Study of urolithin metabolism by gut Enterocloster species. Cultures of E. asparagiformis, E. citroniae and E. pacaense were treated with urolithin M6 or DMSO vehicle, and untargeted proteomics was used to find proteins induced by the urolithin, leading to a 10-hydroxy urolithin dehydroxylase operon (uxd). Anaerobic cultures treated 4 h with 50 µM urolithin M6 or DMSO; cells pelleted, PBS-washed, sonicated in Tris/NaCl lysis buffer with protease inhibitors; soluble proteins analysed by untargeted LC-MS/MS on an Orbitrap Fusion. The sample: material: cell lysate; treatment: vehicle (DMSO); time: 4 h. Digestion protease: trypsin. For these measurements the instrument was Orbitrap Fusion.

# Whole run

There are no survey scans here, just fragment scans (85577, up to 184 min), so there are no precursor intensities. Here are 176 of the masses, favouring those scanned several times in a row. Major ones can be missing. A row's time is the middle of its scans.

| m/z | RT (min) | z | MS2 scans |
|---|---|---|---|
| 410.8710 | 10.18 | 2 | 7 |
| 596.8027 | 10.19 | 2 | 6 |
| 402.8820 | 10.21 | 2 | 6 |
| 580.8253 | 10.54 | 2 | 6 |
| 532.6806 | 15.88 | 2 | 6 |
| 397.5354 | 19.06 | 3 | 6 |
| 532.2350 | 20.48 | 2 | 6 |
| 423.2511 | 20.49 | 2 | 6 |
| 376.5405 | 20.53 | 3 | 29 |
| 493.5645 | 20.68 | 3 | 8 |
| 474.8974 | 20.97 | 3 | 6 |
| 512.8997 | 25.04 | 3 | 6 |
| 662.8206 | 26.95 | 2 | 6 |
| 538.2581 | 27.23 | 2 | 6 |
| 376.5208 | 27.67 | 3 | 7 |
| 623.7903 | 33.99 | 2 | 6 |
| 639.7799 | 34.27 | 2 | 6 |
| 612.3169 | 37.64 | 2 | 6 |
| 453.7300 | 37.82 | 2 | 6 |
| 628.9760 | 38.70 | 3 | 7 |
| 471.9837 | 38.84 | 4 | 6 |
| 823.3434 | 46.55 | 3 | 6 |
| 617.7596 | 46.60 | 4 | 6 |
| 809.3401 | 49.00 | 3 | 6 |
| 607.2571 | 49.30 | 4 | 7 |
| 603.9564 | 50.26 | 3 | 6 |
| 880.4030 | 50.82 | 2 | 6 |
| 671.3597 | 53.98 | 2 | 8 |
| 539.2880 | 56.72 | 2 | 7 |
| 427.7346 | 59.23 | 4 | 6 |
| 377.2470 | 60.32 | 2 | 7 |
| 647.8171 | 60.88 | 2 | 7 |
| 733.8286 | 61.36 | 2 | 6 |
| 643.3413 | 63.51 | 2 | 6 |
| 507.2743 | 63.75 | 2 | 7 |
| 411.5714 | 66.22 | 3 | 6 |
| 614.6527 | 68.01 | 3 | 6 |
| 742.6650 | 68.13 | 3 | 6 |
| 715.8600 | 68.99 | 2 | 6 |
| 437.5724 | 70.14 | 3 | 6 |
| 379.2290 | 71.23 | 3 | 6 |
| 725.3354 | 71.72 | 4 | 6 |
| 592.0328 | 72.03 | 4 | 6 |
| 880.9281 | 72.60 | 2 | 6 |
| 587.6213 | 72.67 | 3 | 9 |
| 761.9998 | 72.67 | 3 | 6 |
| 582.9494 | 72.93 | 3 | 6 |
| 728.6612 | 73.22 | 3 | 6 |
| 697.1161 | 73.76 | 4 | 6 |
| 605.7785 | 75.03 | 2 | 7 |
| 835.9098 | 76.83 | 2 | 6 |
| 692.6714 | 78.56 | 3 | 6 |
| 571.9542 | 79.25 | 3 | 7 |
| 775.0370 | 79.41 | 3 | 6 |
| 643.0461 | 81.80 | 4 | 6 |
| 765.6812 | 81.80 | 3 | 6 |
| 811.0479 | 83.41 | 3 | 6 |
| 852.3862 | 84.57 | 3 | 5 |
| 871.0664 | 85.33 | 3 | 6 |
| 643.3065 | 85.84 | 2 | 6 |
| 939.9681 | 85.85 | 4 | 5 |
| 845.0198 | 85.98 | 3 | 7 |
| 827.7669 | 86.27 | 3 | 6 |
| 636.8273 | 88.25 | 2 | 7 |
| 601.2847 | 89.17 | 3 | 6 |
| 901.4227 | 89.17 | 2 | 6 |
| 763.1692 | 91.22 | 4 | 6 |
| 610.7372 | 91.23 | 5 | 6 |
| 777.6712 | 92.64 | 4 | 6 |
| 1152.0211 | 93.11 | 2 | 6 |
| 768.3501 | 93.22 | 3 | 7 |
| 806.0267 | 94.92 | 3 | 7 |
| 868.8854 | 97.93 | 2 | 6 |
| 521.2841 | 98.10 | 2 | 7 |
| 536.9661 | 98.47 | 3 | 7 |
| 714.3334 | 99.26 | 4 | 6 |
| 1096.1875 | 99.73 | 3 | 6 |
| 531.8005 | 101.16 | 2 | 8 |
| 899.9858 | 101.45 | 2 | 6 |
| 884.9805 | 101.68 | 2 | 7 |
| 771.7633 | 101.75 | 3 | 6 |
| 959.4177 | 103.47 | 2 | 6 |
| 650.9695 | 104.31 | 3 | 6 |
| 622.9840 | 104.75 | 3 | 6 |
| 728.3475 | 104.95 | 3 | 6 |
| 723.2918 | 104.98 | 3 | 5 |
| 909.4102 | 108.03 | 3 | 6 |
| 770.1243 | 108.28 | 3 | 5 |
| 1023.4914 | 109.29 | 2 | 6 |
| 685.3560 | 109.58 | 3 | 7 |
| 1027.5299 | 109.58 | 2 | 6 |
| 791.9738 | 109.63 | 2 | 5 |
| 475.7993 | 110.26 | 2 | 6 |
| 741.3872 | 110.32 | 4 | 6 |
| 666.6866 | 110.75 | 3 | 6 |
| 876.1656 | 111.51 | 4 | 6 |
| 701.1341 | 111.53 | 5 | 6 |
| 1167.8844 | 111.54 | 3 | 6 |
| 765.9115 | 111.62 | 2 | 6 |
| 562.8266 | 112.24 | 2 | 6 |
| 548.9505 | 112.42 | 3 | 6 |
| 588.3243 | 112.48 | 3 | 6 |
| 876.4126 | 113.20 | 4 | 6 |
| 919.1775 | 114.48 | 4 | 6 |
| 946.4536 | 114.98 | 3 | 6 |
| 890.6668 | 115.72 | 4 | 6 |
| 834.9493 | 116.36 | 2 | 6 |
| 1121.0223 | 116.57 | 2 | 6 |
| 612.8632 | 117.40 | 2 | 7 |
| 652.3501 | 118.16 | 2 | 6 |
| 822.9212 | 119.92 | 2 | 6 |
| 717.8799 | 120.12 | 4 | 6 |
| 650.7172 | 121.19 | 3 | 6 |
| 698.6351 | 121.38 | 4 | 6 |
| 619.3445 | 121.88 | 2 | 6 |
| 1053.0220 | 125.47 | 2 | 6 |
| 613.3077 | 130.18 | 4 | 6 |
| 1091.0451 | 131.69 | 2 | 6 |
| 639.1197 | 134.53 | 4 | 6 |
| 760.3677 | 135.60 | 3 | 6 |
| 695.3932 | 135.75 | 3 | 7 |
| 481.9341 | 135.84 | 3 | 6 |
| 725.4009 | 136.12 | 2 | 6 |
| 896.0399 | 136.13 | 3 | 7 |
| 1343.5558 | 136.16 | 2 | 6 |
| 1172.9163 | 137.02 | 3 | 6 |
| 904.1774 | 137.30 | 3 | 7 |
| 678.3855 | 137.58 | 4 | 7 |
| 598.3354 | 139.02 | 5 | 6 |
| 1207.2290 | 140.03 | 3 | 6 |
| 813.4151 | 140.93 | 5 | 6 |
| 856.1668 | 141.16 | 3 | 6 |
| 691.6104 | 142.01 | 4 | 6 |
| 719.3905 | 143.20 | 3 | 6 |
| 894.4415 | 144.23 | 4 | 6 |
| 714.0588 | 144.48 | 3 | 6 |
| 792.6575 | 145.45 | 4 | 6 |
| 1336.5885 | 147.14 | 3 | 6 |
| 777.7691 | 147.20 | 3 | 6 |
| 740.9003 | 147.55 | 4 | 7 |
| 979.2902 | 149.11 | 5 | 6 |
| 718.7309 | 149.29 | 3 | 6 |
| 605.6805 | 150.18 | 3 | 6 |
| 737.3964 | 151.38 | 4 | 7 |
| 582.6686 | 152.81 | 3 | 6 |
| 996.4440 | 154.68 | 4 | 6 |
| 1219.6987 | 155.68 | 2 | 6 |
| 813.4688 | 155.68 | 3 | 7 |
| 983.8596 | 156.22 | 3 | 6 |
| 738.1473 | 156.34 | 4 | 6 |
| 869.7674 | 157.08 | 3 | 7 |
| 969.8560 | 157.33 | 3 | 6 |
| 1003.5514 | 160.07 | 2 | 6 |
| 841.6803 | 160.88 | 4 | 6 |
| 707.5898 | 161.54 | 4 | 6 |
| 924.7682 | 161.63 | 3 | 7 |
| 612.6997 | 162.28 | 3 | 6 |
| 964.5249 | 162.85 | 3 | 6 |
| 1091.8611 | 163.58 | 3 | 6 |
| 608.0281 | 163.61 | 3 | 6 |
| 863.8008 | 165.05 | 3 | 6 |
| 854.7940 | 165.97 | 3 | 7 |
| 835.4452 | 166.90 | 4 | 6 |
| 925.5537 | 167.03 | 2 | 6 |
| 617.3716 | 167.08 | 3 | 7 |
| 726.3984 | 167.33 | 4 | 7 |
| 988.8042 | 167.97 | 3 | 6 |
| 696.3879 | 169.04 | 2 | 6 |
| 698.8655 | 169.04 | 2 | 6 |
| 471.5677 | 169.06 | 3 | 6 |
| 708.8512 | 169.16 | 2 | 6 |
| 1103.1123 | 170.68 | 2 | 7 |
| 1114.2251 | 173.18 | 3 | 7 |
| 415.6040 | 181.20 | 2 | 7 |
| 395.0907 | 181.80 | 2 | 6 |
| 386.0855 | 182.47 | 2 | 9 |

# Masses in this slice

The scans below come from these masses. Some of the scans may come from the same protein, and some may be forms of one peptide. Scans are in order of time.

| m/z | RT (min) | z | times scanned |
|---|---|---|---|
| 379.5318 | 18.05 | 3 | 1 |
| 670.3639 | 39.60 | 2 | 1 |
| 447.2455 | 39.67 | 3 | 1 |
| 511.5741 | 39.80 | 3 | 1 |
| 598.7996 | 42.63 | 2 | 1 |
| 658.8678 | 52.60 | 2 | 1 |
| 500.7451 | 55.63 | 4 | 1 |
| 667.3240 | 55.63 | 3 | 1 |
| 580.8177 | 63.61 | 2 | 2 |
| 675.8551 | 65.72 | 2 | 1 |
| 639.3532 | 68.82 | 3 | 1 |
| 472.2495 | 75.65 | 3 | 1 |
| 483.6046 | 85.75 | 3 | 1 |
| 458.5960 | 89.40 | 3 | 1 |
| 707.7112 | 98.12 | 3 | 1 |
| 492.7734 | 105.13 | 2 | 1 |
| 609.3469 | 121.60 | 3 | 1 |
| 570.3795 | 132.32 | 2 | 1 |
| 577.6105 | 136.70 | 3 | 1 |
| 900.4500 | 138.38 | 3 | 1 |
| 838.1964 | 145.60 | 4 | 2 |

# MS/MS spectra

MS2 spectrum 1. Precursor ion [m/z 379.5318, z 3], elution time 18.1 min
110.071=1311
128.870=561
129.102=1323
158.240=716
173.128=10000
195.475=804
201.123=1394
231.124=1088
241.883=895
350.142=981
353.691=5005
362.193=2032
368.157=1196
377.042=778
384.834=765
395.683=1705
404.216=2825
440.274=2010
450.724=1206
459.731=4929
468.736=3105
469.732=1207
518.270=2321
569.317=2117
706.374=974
Ion assignments: 440.274 is y3; 569.317 is y4; 706.374 is y5; 353.691 is y5 2+; 404.216 is y6 2+; 468.736 is y7 2+; 518.270 is y8 2+; 201.123 is b2; 129.102 is y1-H2O; 459.731 is y7-H2O 2+; 173.128 is a2; 368.157 is internal ETH; 110.071 is Imm-H
Peptide call: TVETHEHRK
Certainty: confident, 99%
Competing matches: none close
Protein: Glucose-1-phosphate thymidylyltransferase (rfbA, C0CU73, [Clostridium] asparagiforme)

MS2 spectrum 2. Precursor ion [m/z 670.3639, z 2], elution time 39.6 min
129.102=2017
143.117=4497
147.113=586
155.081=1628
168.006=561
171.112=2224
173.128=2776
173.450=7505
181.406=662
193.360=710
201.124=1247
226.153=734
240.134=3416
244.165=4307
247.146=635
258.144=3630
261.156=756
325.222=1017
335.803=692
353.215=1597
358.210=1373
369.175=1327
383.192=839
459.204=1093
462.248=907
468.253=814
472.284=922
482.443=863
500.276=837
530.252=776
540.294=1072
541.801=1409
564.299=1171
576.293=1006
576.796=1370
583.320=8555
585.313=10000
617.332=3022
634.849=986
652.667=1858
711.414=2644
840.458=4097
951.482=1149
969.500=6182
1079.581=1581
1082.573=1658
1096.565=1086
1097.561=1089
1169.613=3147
Ion assignments: 147.113 is y1; 244.165 is y2; 358.210 is y3; 583.320 is y5; 711.414 is y6; 840.458 is y7; 969.500 is y8; 1082.573 is y9; 541.801 is y9 2+; 1169.613 is y10; 585.313 is y10 2+; 634.849 is y11 2+; 171.112 is b2; 258.144 is b3; 500.276 is b5; 1096.565 is b10; 129.102 is y1-H2O; 226.153 is y2-H2O; 951.482 is y8-H2O; 576.796 is y10-NH3 2+; 240.134 is b3-H2O; 353.215 is b4-H2O; 143.117 is a2; 173.128 is internal SI-CO; 201.124 is internal SI; 1097.561 is b10 isotope
Peptide call: AVSIEEKPQNPK
Certainty: confident, 99%
Competing matches: none close
Protein: Glucose-1-phosphate thymidylyltransferase (rfbA, C0CU73, [Clostridium] asparagiforme)

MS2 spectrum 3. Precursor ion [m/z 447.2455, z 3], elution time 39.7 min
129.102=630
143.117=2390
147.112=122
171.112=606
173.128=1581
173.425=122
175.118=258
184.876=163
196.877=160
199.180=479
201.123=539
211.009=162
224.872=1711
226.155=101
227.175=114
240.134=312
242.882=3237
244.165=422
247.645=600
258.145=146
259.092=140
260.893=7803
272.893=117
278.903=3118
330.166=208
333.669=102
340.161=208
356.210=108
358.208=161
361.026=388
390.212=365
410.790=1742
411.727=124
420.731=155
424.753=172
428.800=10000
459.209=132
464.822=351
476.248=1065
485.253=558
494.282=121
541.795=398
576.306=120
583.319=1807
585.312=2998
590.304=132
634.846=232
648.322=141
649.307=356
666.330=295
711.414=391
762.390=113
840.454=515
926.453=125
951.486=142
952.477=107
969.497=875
Same neutral mass as scan 2, at another charge and at about the same time. Shared peaks include that scan's y3, y5, y6, y7, y8, y9 2+, y10 2+ and y11 2+.
Ion assignments: 147.112 is y1; 244.165 is y2; 358.208 is y3; 583.319 is y5; 711.414 is y6; 356.210 is y6 2+; 840.454 is y7; 420.731 is y7 2+; 969.497 is y8; 485.253 is y8 2+; 541.795 is y9 2+; 585.312 is y10 2+; 634.846 is y11 2+; 171.112 is b2; 258.145 is b3; 129.102 is y1-H2O; 226.155 is y2-H2O; 411.727 is y7-H2O 2+; 951.486 is y8-H2O; 952.477 is y8-NH3; 476.248 is y8-H2O 2+; 576.306 is y10-H2O 2+; 240.134 is b3-H2O; 143.117 is a2; 330.166 is internal SIE; 340.161 is internal PQN; 459.209 is internal SIEE
Peptide call: AVSIEEKPQNPK
Certainty: confident, 99%
Competing matches: none close
Protein: Glucose-1-phosphate thymidylyltransferase (rfbA, C0CU73, [Clostridium] asparagiforme)

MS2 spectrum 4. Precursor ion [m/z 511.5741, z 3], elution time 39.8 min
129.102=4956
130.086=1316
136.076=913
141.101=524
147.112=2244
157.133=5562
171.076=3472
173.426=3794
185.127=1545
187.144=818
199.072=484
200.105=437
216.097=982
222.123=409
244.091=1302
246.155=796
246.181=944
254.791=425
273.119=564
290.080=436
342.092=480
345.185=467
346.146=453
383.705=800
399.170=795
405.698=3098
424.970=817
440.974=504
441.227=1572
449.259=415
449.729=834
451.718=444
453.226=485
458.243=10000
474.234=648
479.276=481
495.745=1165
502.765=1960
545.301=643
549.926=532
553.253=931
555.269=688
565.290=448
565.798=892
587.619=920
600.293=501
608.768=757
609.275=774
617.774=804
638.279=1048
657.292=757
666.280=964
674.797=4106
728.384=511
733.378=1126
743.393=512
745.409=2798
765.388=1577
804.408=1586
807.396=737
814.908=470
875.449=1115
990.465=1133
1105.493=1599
Ion assignments: -
Peptide call: none found

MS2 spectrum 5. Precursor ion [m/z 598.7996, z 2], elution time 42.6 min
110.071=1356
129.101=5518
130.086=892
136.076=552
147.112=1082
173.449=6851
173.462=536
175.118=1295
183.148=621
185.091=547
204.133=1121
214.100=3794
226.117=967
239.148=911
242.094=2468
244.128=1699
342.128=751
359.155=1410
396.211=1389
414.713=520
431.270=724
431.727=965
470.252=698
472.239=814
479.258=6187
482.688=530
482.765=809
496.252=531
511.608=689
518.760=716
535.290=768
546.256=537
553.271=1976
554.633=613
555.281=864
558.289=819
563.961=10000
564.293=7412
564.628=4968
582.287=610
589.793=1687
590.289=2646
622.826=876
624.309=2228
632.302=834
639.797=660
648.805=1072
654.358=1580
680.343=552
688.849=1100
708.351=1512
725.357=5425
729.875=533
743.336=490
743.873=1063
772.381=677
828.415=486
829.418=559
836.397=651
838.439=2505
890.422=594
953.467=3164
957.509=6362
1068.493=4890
Ion assignments: 175.118 is y1; 553.271 is y4; 624.309 is y5; 725.357 is y6; 838.439 is y7; 953.467 is y8; 1068.493 is y9; 244.128 is b2; 359.155 is b3; 472.239 is b4; 226.117 is b2-H2O; 342.128 is b3-NH3; 555.281 is b5-H2O; 589.793 is prec-H2O 2+; 590.289 is prec-NH3 2+; 136.076 is Imm-Y
Peptide call: KDDLTASYQR
Certainty: confident, 99%
Competing matches: none close
Protein: V-type ATPase 116kDa subunit family protein (CLOSTASPAR_06657, C0DBK2, [Clostridium] asparagiforme)

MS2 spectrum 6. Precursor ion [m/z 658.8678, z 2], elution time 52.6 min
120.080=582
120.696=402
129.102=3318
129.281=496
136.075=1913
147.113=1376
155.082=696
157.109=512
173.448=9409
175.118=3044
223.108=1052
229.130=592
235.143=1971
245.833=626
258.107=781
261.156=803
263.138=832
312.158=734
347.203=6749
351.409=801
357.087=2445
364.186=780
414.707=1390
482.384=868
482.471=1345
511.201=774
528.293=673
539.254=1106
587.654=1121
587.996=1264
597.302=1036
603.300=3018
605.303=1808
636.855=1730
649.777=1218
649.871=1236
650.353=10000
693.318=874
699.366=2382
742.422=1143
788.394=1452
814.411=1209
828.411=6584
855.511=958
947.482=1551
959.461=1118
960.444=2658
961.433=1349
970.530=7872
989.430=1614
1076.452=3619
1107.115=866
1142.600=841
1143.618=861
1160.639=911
Ion assignments: 175.118 is y1; 347.203 is y3; 1160.639 is y12; 742.422 is b8; 855.511 is b9; 970.530 is b10; 1142.600 is b12; 157.109 is y1-H2O; 229.130 is y2-NH3; 1143.618 is y12-NH3; 649.871 is prec-H2O 2+; 650.353 is prec-NH3 2+
Peptide call: RVLGSGTALDTAR
Certainty: leaning, 75%
Competing matches: another sequence or form (doubtful, 25%)
Protein: L-lactate dehydrogenase (ldh, A0A3E2VRU5, Enterocloster citroniae), if the peptide is right

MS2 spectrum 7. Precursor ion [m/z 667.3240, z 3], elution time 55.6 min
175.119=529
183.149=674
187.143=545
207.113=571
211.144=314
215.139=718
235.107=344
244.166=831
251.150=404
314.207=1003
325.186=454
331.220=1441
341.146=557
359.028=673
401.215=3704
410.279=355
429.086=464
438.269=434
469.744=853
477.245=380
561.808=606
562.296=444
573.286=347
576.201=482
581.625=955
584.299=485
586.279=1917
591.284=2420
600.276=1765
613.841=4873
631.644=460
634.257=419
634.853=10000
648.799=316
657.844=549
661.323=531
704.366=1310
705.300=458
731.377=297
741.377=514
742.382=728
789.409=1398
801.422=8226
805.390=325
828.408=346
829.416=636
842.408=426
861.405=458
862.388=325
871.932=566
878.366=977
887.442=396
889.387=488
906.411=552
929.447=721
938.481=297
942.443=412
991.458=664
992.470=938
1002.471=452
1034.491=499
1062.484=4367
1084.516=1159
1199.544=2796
Ion assignments: 175.119 is y1; 477.245 is y4; 591.284 is y5; 704.366 is y6; 801.422 is y7; 401.215 is y7 2+; 938.481 is y8; 469.744 is y8 2+; 561.808 is y10 2+; 871.932 is y15 2+; 581.625 is y15 3+; 929.447 is y16 2+; 878.366 is b8; 991.458 is b9; 1062.484 is b10; 1199.544 is b11; 600.276 is b11 2+; 648.799 is b12 2+; 1034.491 is a10; 661.323 is prec-H2O 3+; 183.149 is internal PI-CO; 211.144 is internal PI; 325.186 is internal PIN
Peptide call: AADGEYRDIAHPINSNTR
Certainty: confident, 99%
Competing matches: none close
Protein: Putative septation protein SpoVG (spoVG, A0A3E2VRB5, Enterocloster citroniae)

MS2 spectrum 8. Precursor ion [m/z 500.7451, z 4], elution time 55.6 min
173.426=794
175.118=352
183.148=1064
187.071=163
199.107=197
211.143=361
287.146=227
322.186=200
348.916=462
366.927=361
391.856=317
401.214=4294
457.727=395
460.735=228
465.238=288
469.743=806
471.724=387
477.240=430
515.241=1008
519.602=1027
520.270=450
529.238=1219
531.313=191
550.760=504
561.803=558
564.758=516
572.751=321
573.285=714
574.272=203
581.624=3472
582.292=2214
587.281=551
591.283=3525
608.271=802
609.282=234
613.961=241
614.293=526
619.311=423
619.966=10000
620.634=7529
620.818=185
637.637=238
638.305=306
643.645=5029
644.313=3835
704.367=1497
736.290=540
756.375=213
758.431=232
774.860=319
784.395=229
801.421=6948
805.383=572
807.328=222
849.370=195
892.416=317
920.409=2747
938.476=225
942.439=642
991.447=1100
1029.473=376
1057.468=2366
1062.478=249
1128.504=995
Same neutral mass as scan 7, at another charge and at about the same time. Recurring here: that scan's y5, y6, y7, y7 2+, y8, y8 2+, y10 2+ and y15 3+.
Ion assignments: 175.118 is y1; 477.240 is y4; 591.283 is y5; 704.367 is y6; 801.421 is y7; 401.214 is y7 2+; 938.476 is y8; 469.743 is y8 2+; 561.803 is y10 2+; 619.311 is y11 2+; 519.602 is y13 3+; 581.624 is y15 3+; 619.966 is y16 3+; 643.645 is y17 3+; 991.447 is b9; 1062.478 is b10; 609.282 is b17 3+; 784.395 is y7-NH3; 460.735 is y8-H2O 2+; 183.148 is internal PI-CO; 187.071 is internal AD; 211.143 is internal PI; 322.186 is internal IAH
Peptide call: AADGEYRDIAHPINSNTR
Certainty: confident, 99%
Competing matches: none close
Protein: Putative septation protein SpoVG (spoVG, A0A3E2VRB5, Enterocloster citroniae)

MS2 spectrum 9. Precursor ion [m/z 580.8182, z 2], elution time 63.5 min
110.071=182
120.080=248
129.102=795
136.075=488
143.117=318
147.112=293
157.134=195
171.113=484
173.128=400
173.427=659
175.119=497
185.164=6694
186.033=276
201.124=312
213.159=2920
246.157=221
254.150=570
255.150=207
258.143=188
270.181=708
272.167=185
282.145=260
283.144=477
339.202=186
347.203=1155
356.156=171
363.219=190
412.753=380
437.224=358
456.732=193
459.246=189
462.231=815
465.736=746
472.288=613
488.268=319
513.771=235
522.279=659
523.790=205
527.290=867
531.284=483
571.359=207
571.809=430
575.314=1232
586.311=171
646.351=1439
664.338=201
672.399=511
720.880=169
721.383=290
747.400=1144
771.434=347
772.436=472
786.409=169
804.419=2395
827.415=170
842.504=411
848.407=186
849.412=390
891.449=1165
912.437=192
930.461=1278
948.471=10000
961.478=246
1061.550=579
Ion assignments: 175.119 is y1; 246.157 is y2; 347.203 is y3; 462.231 is y4; 575.314 is y5; 646.351 is y6; 747.400 is y7; 804.419 is y8; 891.449 is y9; 948.471 is y10; 1061.550 is y11; 531.284 is y11 2+; 213.159 is b2; 270.181 is b3; 786.409 is y8-H2O; 437.224 is y9-H2O 2+; 930.461 is y10-H2O; 465.736 is y10-H2O 2+; 522.279 is y11-H2O 2+; 339.202 is b4-H2O; 185.164 is a2; 571.809 is prec-H2O 2+; 143.117 is internal LG-CO; 171.113 is internal LG; 258.143 is internal LGS
Peptide call: VLGSGTALDTAR
Certainty: confident, 99%
Competing matches: none close
Protein: L-lactate dehydrogenase (ldh, A0A3E2VRU5, Enterocloster citroniae)

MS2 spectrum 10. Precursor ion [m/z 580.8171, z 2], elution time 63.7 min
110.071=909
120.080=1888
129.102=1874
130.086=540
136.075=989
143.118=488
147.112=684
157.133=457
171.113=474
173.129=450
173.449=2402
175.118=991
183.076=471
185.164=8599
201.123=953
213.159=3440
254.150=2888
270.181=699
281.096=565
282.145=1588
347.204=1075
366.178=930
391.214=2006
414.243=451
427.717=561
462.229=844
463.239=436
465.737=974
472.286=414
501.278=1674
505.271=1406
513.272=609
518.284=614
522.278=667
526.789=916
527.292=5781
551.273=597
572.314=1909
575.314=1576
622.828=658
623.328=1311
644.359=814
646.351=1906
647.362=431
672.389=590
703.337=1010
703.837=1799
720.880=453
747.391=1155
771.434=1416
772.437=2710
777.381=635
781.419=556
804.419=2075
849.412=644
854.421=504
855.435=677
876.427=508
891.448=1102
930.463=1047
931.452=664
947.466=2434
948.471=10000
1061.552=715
Same precursor as scan 9 and at about the same time. Shared peaks include that scan's y4, y5, y6, y7, y8, y9, y10 and y11.
Ion assignments: 175.118 is y1; 347.204 is y3; 462.229 is y4; 575.314 is y5; 646.351 is y6; 747.391 is y7; 804.419 is y8; 891.448 is y9; 948.471 is y10; 1061.552 is y11; 213.159 is b2; 270.181 is b3; 930.463 is y10-H2O; 931.452 is y10-NH3; 465.737 is y10-H2O 2+; 522.278 is y11-H2O 2+; 185.164 is a2; 143.118 is internal LG-CO; 171.113 is internal LG
Peptide call: VLGSGTALDTAR
Certainty: confident, 99%
Competing matches: none close
Protein: L-lactate dehydrogenase (ldh, A0A3E2VRU5, Enterocloster citroniae)

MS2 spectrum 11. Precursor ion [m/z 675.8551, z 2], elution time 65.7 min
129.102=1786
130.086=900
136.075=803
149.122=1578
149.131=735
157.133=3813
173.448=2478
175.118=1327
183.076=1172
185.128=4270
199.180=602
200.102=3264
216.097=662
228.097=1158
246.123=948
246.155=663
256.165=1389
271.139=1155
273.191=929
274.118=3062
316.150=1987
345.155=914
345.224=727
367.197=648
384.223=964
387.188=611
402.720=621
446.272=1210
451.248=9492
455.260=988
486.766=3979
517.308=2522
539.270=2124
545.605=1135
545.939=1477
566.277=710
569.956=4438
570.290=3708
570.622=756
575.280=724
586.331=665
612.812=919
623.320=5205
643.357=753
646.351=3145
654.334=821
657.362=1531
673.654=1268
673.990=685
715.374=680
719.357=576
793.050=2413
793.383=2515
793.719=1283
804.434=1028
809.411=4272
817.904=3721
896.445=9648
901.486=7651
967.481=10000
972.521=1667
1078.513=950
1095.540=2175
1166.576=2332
Ion assignments: 175.118 is y1; 246.155 is y2; 345.224 is y3; 446.272 is y4; 517.308 is y5; 646.351 is y6; 809.411 is y7; 896.445 is y8; 967.481 is y9; 1095.540 is y10; 1166.576 is y11; 185.128 is b2; 256.165 is b3; 384.223 is b4; 455.260 is b5; 1078.513 is y10-NH3; 539.270 is y10-H2O 2+; 575.280 is y11-NH3 2+; 367.197 is b4-NH3; 157.133 is a2; 271.139 is internal AQA; 136.075 is Imm-Y
Peptide call: ALAQASYEATVAR
Certainty: confident, 99%
Competing matches: none close
Protein: Outer membrane protein TolC (ABID13_002895, A0A3E2VS68, Enterocloster citroniae)

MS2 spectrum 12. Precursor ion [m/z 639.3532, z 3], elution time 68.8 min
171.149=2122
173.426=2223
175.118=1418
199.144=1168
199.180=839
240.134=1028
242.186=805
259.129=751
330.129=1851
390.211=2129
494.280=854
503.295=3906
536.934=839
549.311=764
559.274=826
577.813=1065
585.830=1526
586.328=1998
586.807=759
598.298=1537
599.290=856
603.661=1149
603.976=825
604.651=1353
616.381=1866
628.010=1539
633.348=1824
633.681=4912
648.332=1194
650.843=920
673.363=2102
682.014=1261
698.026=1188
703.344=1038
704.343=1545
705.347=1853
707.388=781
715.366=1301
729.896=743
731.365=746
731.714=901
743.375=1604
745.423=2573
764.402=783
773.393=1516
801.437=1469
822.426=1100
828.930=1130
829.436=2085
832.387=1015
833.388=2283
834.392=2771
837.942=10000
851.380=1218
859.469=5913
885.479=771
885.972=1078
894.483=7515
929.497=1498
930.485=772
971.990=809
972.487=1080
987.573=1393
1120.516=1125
Ion assignments: 175.118 is y1; 390.211 is y3; 503.295 is y4; 616.381 is y5; 745.423 is y6; 859.469 is y7; 987.573 is y8; 494.280 is y8 2+; 673.363 is y11 2+; 729.896 is y12 2+; 837.942 is y14 2+; 894.483 is y15 2+; 242.186 is b2; 801.437 is b7; 929.497 is b8; 586.328 is b10 2+; 650.843 is b11 2+; 707.388 is b12 2+; 549.311 is y9-H2O 2+; 828.930 is y14-H2O 2+; 829.436 is y14-NH3 2+; 885.479 is y15-H2O 2+; 885.972 is y15-NH3 2+; 577.813 is b10-NH3 2+; 633.348 is prec-H2O 3+; 633.681 is prec-NH3 3+
Peptide call: KLSELTEQKNELLSQR
Certainty: confident, 99%
Competing matches: none close
Protein: V-type ATPase 116kDa subunit family protein (CLOSTASPAR_06657, C0DBK2, [Clostridium] asparagiforme)

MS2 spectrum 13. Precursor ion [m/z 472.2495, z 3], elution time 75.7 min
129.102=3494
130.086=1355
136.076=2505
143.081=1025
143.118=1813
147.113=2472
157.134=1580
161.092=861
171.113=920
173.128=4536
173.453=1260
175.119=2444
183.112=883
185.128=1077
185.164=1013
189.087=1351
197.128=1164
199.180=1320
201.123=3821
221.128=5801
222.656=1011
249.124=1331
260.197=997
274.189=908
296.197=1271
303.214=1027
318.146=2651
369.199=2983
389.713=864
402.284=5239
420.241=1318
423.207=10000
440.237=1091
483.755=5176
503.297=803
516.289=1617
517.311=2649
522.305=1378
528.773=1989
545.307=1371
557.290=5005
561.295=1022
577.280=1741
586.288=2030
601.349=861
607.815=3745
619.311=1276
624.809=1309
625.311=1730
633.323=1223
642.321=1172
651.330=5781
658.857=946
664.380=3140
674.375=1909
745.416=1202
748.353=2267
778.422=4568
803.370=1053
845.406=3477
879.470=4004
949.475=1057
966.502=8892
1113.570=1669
Ion assignments: 147.113 is y1; 303.214 is y2; 402.284 is y3; 517.311 is y4; 664.380 is y5; 778.422 is y6; 389.713 is y6 2+; 879.470 is y7; 440.237 is y7 2+; 966.502 is y8; 483.755 is y8 2+; 1113.570 is y9; 557.290 is y9 2+; 607.815 is y10 2+; 651.330 is y11 2+; 201.123 is b2; 129.102 is y1-H2O; 130.086 is y1-NH3; 949.475 is y8-NH3; 642.321 is y11-H2O 2+; 183.112 is b2-H2O; 619.311 is b6-H2O; 173.128 is a2; 161.092 is internal ST-CO; 189.087 is internal ST; 221.128 is internal TF-CO; 249.124 is internal TF
Peptide call: ISTFSTNFDVRK
Certainty: confident, 99%
Competing matches: none close
Protein: V-type ATPase 116kDa subunit family protein (CLOSTASPAR_06657, C0DBK2, [Clostridium] asparagiforme)

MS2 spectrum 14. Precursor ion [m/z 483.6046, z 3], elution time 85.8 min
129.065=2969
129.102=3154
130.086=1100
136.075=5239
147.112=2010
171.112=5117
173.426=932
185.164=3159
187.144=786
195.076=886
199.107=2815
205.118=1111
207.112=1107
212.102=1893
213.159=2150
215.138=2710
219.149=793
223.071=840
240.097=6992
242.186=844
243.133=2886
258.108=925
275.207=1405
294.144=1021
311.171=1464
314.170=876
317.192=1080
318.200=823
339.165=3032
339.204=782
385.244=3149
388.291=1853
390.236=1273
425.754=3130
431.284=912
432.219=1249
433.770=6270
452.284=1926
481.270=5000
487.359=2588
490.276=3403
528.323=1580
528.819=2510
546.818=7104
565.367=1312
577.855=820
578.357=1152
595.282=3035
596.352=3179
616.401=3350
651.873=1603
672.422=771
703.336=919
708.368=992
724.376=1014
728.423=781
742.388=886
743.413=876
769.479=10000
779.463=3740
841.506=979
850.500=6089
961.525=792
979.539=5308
Ion assignments: 147.112 is y1; 275.207 is y2; 388.291 is y3; 487.359 is y4; 616.401 is y5; 779.463 is y6; 390.236 is y6 2+; 850.500 is y7; 425.754 is y7 2+; 979.539 is y8; 490.276 is y8 2+; 546.818 is y9 2+; 596.352 is y10 2+; 258.108 is b2; 129.102 is y1-H2O; 130.086 is y1-NH3; 961.525 is y8-H2O; 481.270 is y8-H2O 2+; 651.873 is y11-NH3 2+; 240.097 is b2-H2O; 339.165 is b3-H2O; 185.164 is internal VL-CO; 213.159 is internal VL; 215.138 is internal LE-CO; 242.186 is internal LK; 243.133 is internal LE; 314.170 is internal LEA; 136.075 is Imm-Y
Peptide call: EQVLEAYEVLKK
Certainty: confident, 99%
Competing matches: none close
Protein: Glucose-1-phosphate thymidylyltransferase (rfbA, C0CU73, [Clostridium] asparagiforme)

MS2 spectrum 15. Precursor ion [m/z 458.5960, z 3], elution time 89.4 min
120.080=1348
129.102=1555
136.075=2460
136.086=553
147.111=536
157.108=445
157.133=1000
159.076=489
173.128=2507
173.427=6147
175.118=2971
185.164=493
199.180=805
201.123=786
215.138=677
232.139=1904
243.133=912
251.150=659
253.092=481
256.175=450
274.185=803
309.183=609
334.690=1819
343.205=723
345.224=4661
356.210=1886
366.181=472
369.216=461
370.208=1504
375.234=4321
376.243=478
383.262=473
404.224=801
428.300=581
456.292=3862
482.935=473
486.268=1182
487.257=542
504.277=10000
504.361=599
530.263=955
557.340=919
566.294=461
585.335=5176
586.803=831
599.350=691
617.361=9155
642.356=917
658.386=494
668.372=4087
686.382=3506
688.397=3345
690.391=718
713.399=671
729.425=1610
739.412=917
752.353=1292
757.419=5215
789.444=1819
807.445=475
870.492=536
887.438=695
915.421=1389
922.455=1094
Ion assignments: 175.118 is y1; 274.185 is y2; 375.234 is y3; 504.277 is y4; 617.361 is y5; 309.183 is y5 2+; 688.397 is y6; 789.444 is y7; 256.175 is b2; 343.205 is b3; 456.292 is b4; 585.335 is b5; 686.382 is b6; 757.419 is b7; 157.108 is y1-H2O; 486.268 is y4-H2O; 599.350 is y5-H2O; 120.080 is b2-NH3 2+; 668.372 is b6-H2O; 334.690 is b6-H2O 2+; 739.412 is b7-H2O; 370.208 is b7-H2O 2+; 428.300 is a4; 557.340 is a5; 658.386 is a6; 729.425 is a7; 215.138 is internal LE-CO; 243.133 is internal LE
Peptide call: RVSLETALETVR
Certainty: confident, 99%
Competing matches: none close
Protein: V-type ATPase 116kDa subunit family protein (CLOSTASPAR_06657, C0DBK2, [Clostridium] asparagiforme)
Probable second peptide in the scan: SILHDEGYLLGR/3 at m/z 458.25, with 201.123 is b2; 232.139 is y2; 345.224 is y3; 566.294 is b5; 752.353 is b7; 915.421 is b8; 922.455 is y8

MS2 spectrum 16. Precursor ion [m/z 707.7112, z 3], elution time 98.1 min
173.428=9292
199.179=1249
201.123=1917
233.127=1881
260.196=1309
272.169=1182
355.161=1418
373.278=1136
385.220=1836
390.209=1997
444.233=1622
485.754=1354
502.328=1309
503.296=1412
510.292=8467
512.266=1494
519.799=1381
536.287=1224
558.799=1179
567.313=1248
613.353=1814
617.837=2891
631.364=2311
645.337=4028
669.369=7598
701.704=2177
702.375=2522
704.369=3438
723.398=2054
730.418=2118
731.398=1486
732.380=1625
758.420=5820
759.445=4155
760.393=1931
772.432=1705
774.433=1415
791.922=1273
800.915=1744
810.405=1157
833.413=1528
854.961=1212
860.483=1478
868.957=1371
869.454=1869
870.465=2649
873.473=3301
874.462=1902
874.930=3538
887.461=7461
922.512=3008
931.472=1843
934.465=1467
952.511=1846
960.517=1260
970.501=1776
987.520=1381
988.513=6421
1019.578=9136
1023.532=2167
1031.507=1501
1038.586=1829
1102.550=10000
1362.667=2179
Ion assignments: 260.196 is y2; 373.278 is y3; 502.328 is y4; 631.364 is y5; 1019.578 is y8; 510.292 is y8 2+; 567.313 is y9 2+; 617.837 is y10 2+; 868.957 is y14 2+; 669.369 is y16 3+; 385.220 is b3; 645.337 is b5; 758.420 is b6; 887.461 is b7; 444.233 is b7 2+; 988.513 is b8; 1102.550 is b9; 1362.667 is b11; 810.405 is b13 2+; 874.930 is b14 2+; 931.472 is b15 2+; 613.353 is y5-H2O; 558.799 is y9-NH3 2+; 233.127 is b4-NH3 2+; 869.454 is b7-H2O; 970.501 is b8-H2O; 485.754 is b8-H2O 2+; 201.123 is a2; 960.517 is a8; 701.704 is prec-H2O 3+
Peptide call: DLRPYIETNPYKEELLK
Certainty: confident, 99%
Competing matches: none close
Protein: V-type ATPase 116kDa subunit family protein (CLOSTASPAR_06657, C0DBK2, [Clostridium] asparagiforme)
Probable second peptide in the scan: YDKLLNLKVDYIGGDGQTESNITNR/4 at m/z 707.36, with 390.209 is y3; 503.296 is y4; 704.369 is y6; 833.413 is y7; 860.483 is b7

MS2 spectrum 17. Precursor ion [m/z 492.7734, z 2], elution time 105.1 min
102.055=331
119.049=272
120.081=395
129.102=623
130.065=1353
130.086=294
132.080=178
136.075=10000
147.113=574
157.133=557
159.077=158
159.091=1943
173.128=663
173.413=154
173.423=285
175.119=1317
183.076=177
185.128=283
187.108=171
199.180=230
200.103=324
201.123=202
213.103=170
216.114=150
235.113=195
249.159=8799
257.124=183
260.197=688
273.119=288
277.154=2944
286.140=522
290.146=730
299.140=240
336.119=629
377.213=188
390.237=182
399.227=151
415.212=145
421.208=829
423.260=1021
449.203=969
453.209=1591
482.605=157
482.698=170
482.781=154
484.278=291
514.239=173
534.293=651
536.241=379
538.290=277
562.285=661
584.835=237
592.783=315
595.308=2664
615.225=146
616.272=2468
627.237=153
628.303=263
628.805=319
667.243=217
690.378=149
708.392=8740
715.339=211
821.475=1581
Ion assignments: 147.113 is y1; 260.197 is y2; 423.260 is y3; 538.290 is y4; 595.308 is y5; 708.392 is y6; 821.475 is y7; 277.154 is b2; 390.237 is b3; 562.285 is b5; 129.102 is y1-H2O; 130.086 is y1-NH3; 690.378 is y6-H2O; 249.159 is a2; 534.293 is a5; 286.140 is internal LGD; 336.119 is internal GDY; 399.227 is internal LLGD; 449.203 is internal LGDY; 136.075 is Imm-Y
Peptide call: YLLGDYLK
Certainty: confident, 99%
Competing matches: none close
Protein: L-lactate dehydrogenase (ldh, A0A3E2VRU5, Enterocloster citroniae)

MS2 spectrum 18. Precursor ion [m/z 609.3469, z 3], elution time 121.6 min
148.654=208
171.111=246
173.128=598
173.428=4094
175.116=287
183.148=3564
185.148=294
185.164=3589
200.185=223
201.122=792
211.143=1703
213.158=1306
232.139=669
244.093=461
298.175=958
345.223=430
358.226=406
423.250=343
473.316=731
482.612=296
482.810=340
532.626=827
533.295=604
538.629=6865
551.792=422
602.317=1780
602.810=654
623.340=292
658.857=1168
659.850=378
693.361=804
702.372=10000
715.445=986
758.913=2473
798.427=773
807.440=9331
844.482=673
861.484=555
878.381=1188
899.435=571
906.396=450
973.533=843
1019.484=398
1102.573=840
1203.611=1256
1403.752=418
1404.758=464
Ion assignments: 175.116 is y1; 232.139 is y2; 345.223 is y3; 473.316 is y4; 715.445 is y6; 358.226 is y6 2+; 844.482 is y7; 973.533 is y8; 1102.573 is y9; 551.792 is y9 2+; 1203.611 is y10; 602.317 is y10 2+; 658.857 is y11 2+; 1403.752 is y12; 702.372 is y12 2+; 758.913 is y13 2+; 807.440 is y14 2+; 538.629 is y14 3+; 213.158 is b2; 693.361 is y12-H2O 2+; 798.427 is y14-H2O 2+; 185.164 is a2; 171.111 is internal LG; 173.128 is internal LS-CO; 183.148 is internal LP-CO; 201.122 is internal LS; 211.143 is internal LP; 298.175 is internal PLS; 1404.758 is y12 isotope
Peptide call: VLPLSLTEEELEKLGR
Certainty: confident, 99%
Competing matches: none close
Protein: L-lactate dehydrogenase (ldh, A0A3E2VRU5, Enterocloster citroniae)

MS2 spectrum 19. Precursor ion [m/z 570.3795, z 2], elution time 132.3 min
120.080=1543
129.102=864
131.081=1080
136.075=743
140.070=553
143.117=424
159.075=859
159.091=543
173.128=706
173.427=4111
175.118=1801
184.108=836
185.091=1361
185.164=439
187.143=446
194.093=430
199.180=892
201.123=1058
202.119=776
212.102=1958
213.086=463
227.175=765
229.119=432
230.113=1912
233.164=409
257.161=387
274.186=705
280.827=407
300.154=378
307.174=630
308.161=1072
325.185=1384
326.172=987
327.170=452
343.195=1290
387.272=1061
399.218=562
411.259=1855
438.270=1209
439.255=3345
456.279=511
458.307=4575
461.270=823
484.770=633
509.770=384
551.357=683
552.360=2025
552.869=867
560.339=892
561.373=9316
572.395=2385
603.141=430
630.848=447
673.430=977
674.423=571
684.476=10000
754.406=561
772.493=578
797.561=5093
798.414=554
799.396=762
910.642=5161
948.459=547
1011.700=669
Ion assignments: 175.118 is y1; 274.186 is y2; 387.272 is y3; 458.307 is y4; 684.476 is y6; 797.561 is y7; 910.642 is y8; 1011.700 is y9; 230.113 is b2; 343.195 is b3; 456.279 is b4; 257.161 is y2-NH3; 212.102 is b2-H2O; 213.086 is b2-NH3; 325.185 is b3-H2O; 326.172 is b3-NH3; 438.270 is b4-H2O; 439.255 is b4-NH3; 551.357 is b5-H2O; 202.119 is a2; 561.373 is prec-H2O 2+; 199.180 is internal LL-CO; 227.175 is internal LL
Peptide call: QTLLLLAIVR
Certainty: confident, 99%
Competing matches: none close
Protein: [FeFe] hydrogenase H-cluster radical SAM maturase HydE (hydE, A0ABV1D6Z1, Enterocloster hominis)

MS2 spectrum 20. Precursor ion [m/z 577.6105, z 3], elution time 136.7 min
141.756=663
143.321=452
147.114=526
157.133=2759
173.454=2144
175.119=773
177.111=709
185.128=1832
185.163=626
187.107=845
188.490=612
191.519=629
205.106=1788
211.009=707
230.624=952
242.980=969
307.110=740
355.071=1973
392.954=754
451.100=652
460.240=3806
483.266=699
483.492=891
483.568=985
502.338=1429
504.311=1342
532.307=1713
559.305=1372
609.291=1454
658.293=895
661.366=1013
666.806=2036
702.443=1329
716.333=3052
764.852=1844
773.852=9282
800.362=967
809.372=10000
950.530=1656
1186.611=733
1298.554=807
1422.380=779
Ion assignments: -
Peptide call: unknown

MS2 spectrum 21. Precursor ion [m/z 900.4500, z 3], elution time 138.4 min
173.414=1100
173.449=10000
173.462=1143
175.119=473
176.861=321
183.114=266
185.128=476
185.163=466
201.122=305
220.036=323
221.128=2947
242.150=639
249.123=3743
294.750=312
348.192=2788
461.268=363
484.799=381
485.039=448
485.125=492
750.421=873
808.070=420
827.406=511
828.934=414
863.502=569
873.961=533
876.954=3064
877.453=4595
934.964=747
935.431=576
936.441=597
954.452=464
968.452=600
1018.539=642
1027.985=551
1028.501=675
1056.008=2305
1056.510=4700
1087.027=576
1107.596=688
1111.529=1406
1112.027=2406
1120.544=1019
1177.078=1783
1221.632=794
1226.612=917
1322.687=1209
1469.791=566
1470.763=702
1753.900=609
Ion assignments: 175.119 is y1; 750.421 is y6; 863.502 is y7; 1221.632 is y10; 1322.687 is y11; 1469.791 is y12; 876.954 is y14 2+; 1056.008 is y18 2+; 249.123 is b2; 348.192 is b3; 461.268 is b4; 1111.529 is y19-NH3 2+; 221.128 is a2; 877.453 is y14 2+ isotope; 1056.510 is y18 2+ isotope; 1112.027 is y19-NH3 2+ isotope
Peptide call: TFVLQGGEDPWFTDDKIAYLVER
Certainty: confident, 99%
Competing matches: none close
Protein: [FeFe] hydrogenase H-cluster radical SAM maturase HydE (hydE, A0ABV1D6Z1, Enterocloster hominis)

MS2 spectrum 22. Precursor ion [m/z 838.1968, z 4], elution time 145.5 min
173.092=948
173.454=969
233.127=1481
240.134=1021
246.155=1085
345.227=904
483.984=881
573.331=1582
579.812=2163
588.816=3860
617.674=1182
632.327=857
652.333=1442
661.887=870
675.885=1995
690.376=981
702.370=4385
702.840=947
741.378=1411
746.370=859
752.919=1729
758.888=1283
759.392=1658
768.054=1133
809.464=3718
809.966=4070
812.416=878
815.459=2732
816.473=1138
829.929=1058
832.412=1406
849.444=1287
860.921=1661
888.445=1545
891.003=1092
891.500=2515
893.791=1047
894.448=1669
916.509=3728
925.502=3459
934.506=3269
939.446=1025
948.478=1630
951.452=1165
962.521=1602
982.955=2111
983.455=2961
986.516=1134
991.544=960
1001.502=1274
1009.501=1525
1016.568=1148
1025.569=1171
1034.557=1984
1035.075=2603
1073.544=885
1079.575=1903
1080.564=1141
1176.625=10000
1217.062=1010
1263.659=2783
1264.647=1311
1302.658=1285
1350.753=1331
Ion assignments: -
Peptide call: unidentified

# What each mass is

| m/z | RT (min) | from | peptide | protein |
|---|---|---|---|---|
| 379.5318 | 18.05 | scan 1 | TVETHEHRK | rfbA |
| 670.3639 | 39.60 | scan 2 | AVSIEEKPQNPK | rfbA |
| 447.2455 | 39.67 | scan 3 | AVSIEEKPQNPK | rfbA |
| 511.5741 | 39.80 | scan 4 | unknown | - |
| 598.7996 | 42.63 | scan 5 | KDDLTASYQR | V-type ATPase 116kDa subunit family protein (C0DBK2) |
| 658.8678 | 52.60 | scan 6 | RVLGSGTALDTAR (uncertain) | ldh, if the peptide is right |
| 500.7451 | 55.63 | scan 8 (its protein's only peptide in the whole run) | AADGEYRDIAHPINSNTR | spoVG (rests on one peptide) |
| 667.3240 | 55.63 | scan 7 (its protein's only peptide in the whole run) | AADGEYRDIAHPINSNTR | spoVG (rests on one peptide) |
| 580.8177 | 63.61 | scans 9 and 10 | VLGSGTALDTAR | ldh |
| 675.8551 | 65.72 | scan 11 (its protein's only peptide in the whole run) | ALAQASYEATVAR | Outer membrane protein TolC (A0A3E2VS68) (rests on one peptide) |
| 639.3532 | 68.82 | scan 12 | KLSELTEQKNELLSQR | V-type ATPase 116kDa subunit family protein (C0DBK2) |
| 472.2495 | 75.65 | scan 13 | ISTFSTNFDVRK | V-type ATPase 116kDa subunit family protein (C0DBK2) |
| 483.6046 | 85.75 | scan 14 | EQVLEAYEVLKK | rfbA |
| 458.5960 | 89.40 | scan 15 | RVSLETALETVR | V-type ATPase 116kDa subunit family protein (C0DBK2) |
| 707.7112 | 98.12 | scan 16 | DLRPYIETNPYKEELLK | V-type ATPase 116kDa subunit family protein (C0DBK2) |
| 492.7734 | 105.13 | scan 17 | YLLGDYLK | ldh |
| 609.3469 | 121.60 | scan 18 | VLPLSLTEEELEKLGR | ldh |
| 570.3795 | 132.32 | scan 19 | QTLLLLAIVR | hydE |
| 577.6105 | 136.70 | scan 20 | unknown | - |
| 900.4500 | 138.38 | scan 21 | TFVLQGGEDPWFTDDKIAYLVER | hydE |
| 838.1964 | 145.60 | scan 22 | unknown | - |

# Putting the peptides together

- Scans 1, 2, 3 and 14: 3 peptides of Glucose-1-phosphate thymidylyltransferase (rfbA, C0CU73, [Clostridium] asparagiforme). These scans cover residues 162-173, 247-255 and 272-283 of its 306 residues.
- Scans 5, 12, 13, 15 and 16: 5 peptides of V-type ATPase 116kDa subunit family protein (CLOSTASPAR_06657, C0DBK2, [Clostridium] asparagiforme). These scans cover residues 40-56, 75-86, 91-106 and 241-262 of its 641 residues.
- Scans 9, 10, 17 and 18: 3 peptides of L-lactate dehydrogenase (ldh, A0A3E2VRU5, Enterocloster citroniae). These scans cover residues 143-154, 157-164 and 287-302 of its 315 residues. Scan 6 may belong here too.
- Scans 19 and 21: 2 peptides of [FeFe] hydrogenase H-cluster radical SAM maturase HydE (hydE, A0ABV1D6Z1, Enterocloster hominis). These scans cover residues 109-131 and 257-266 of its 358 residues.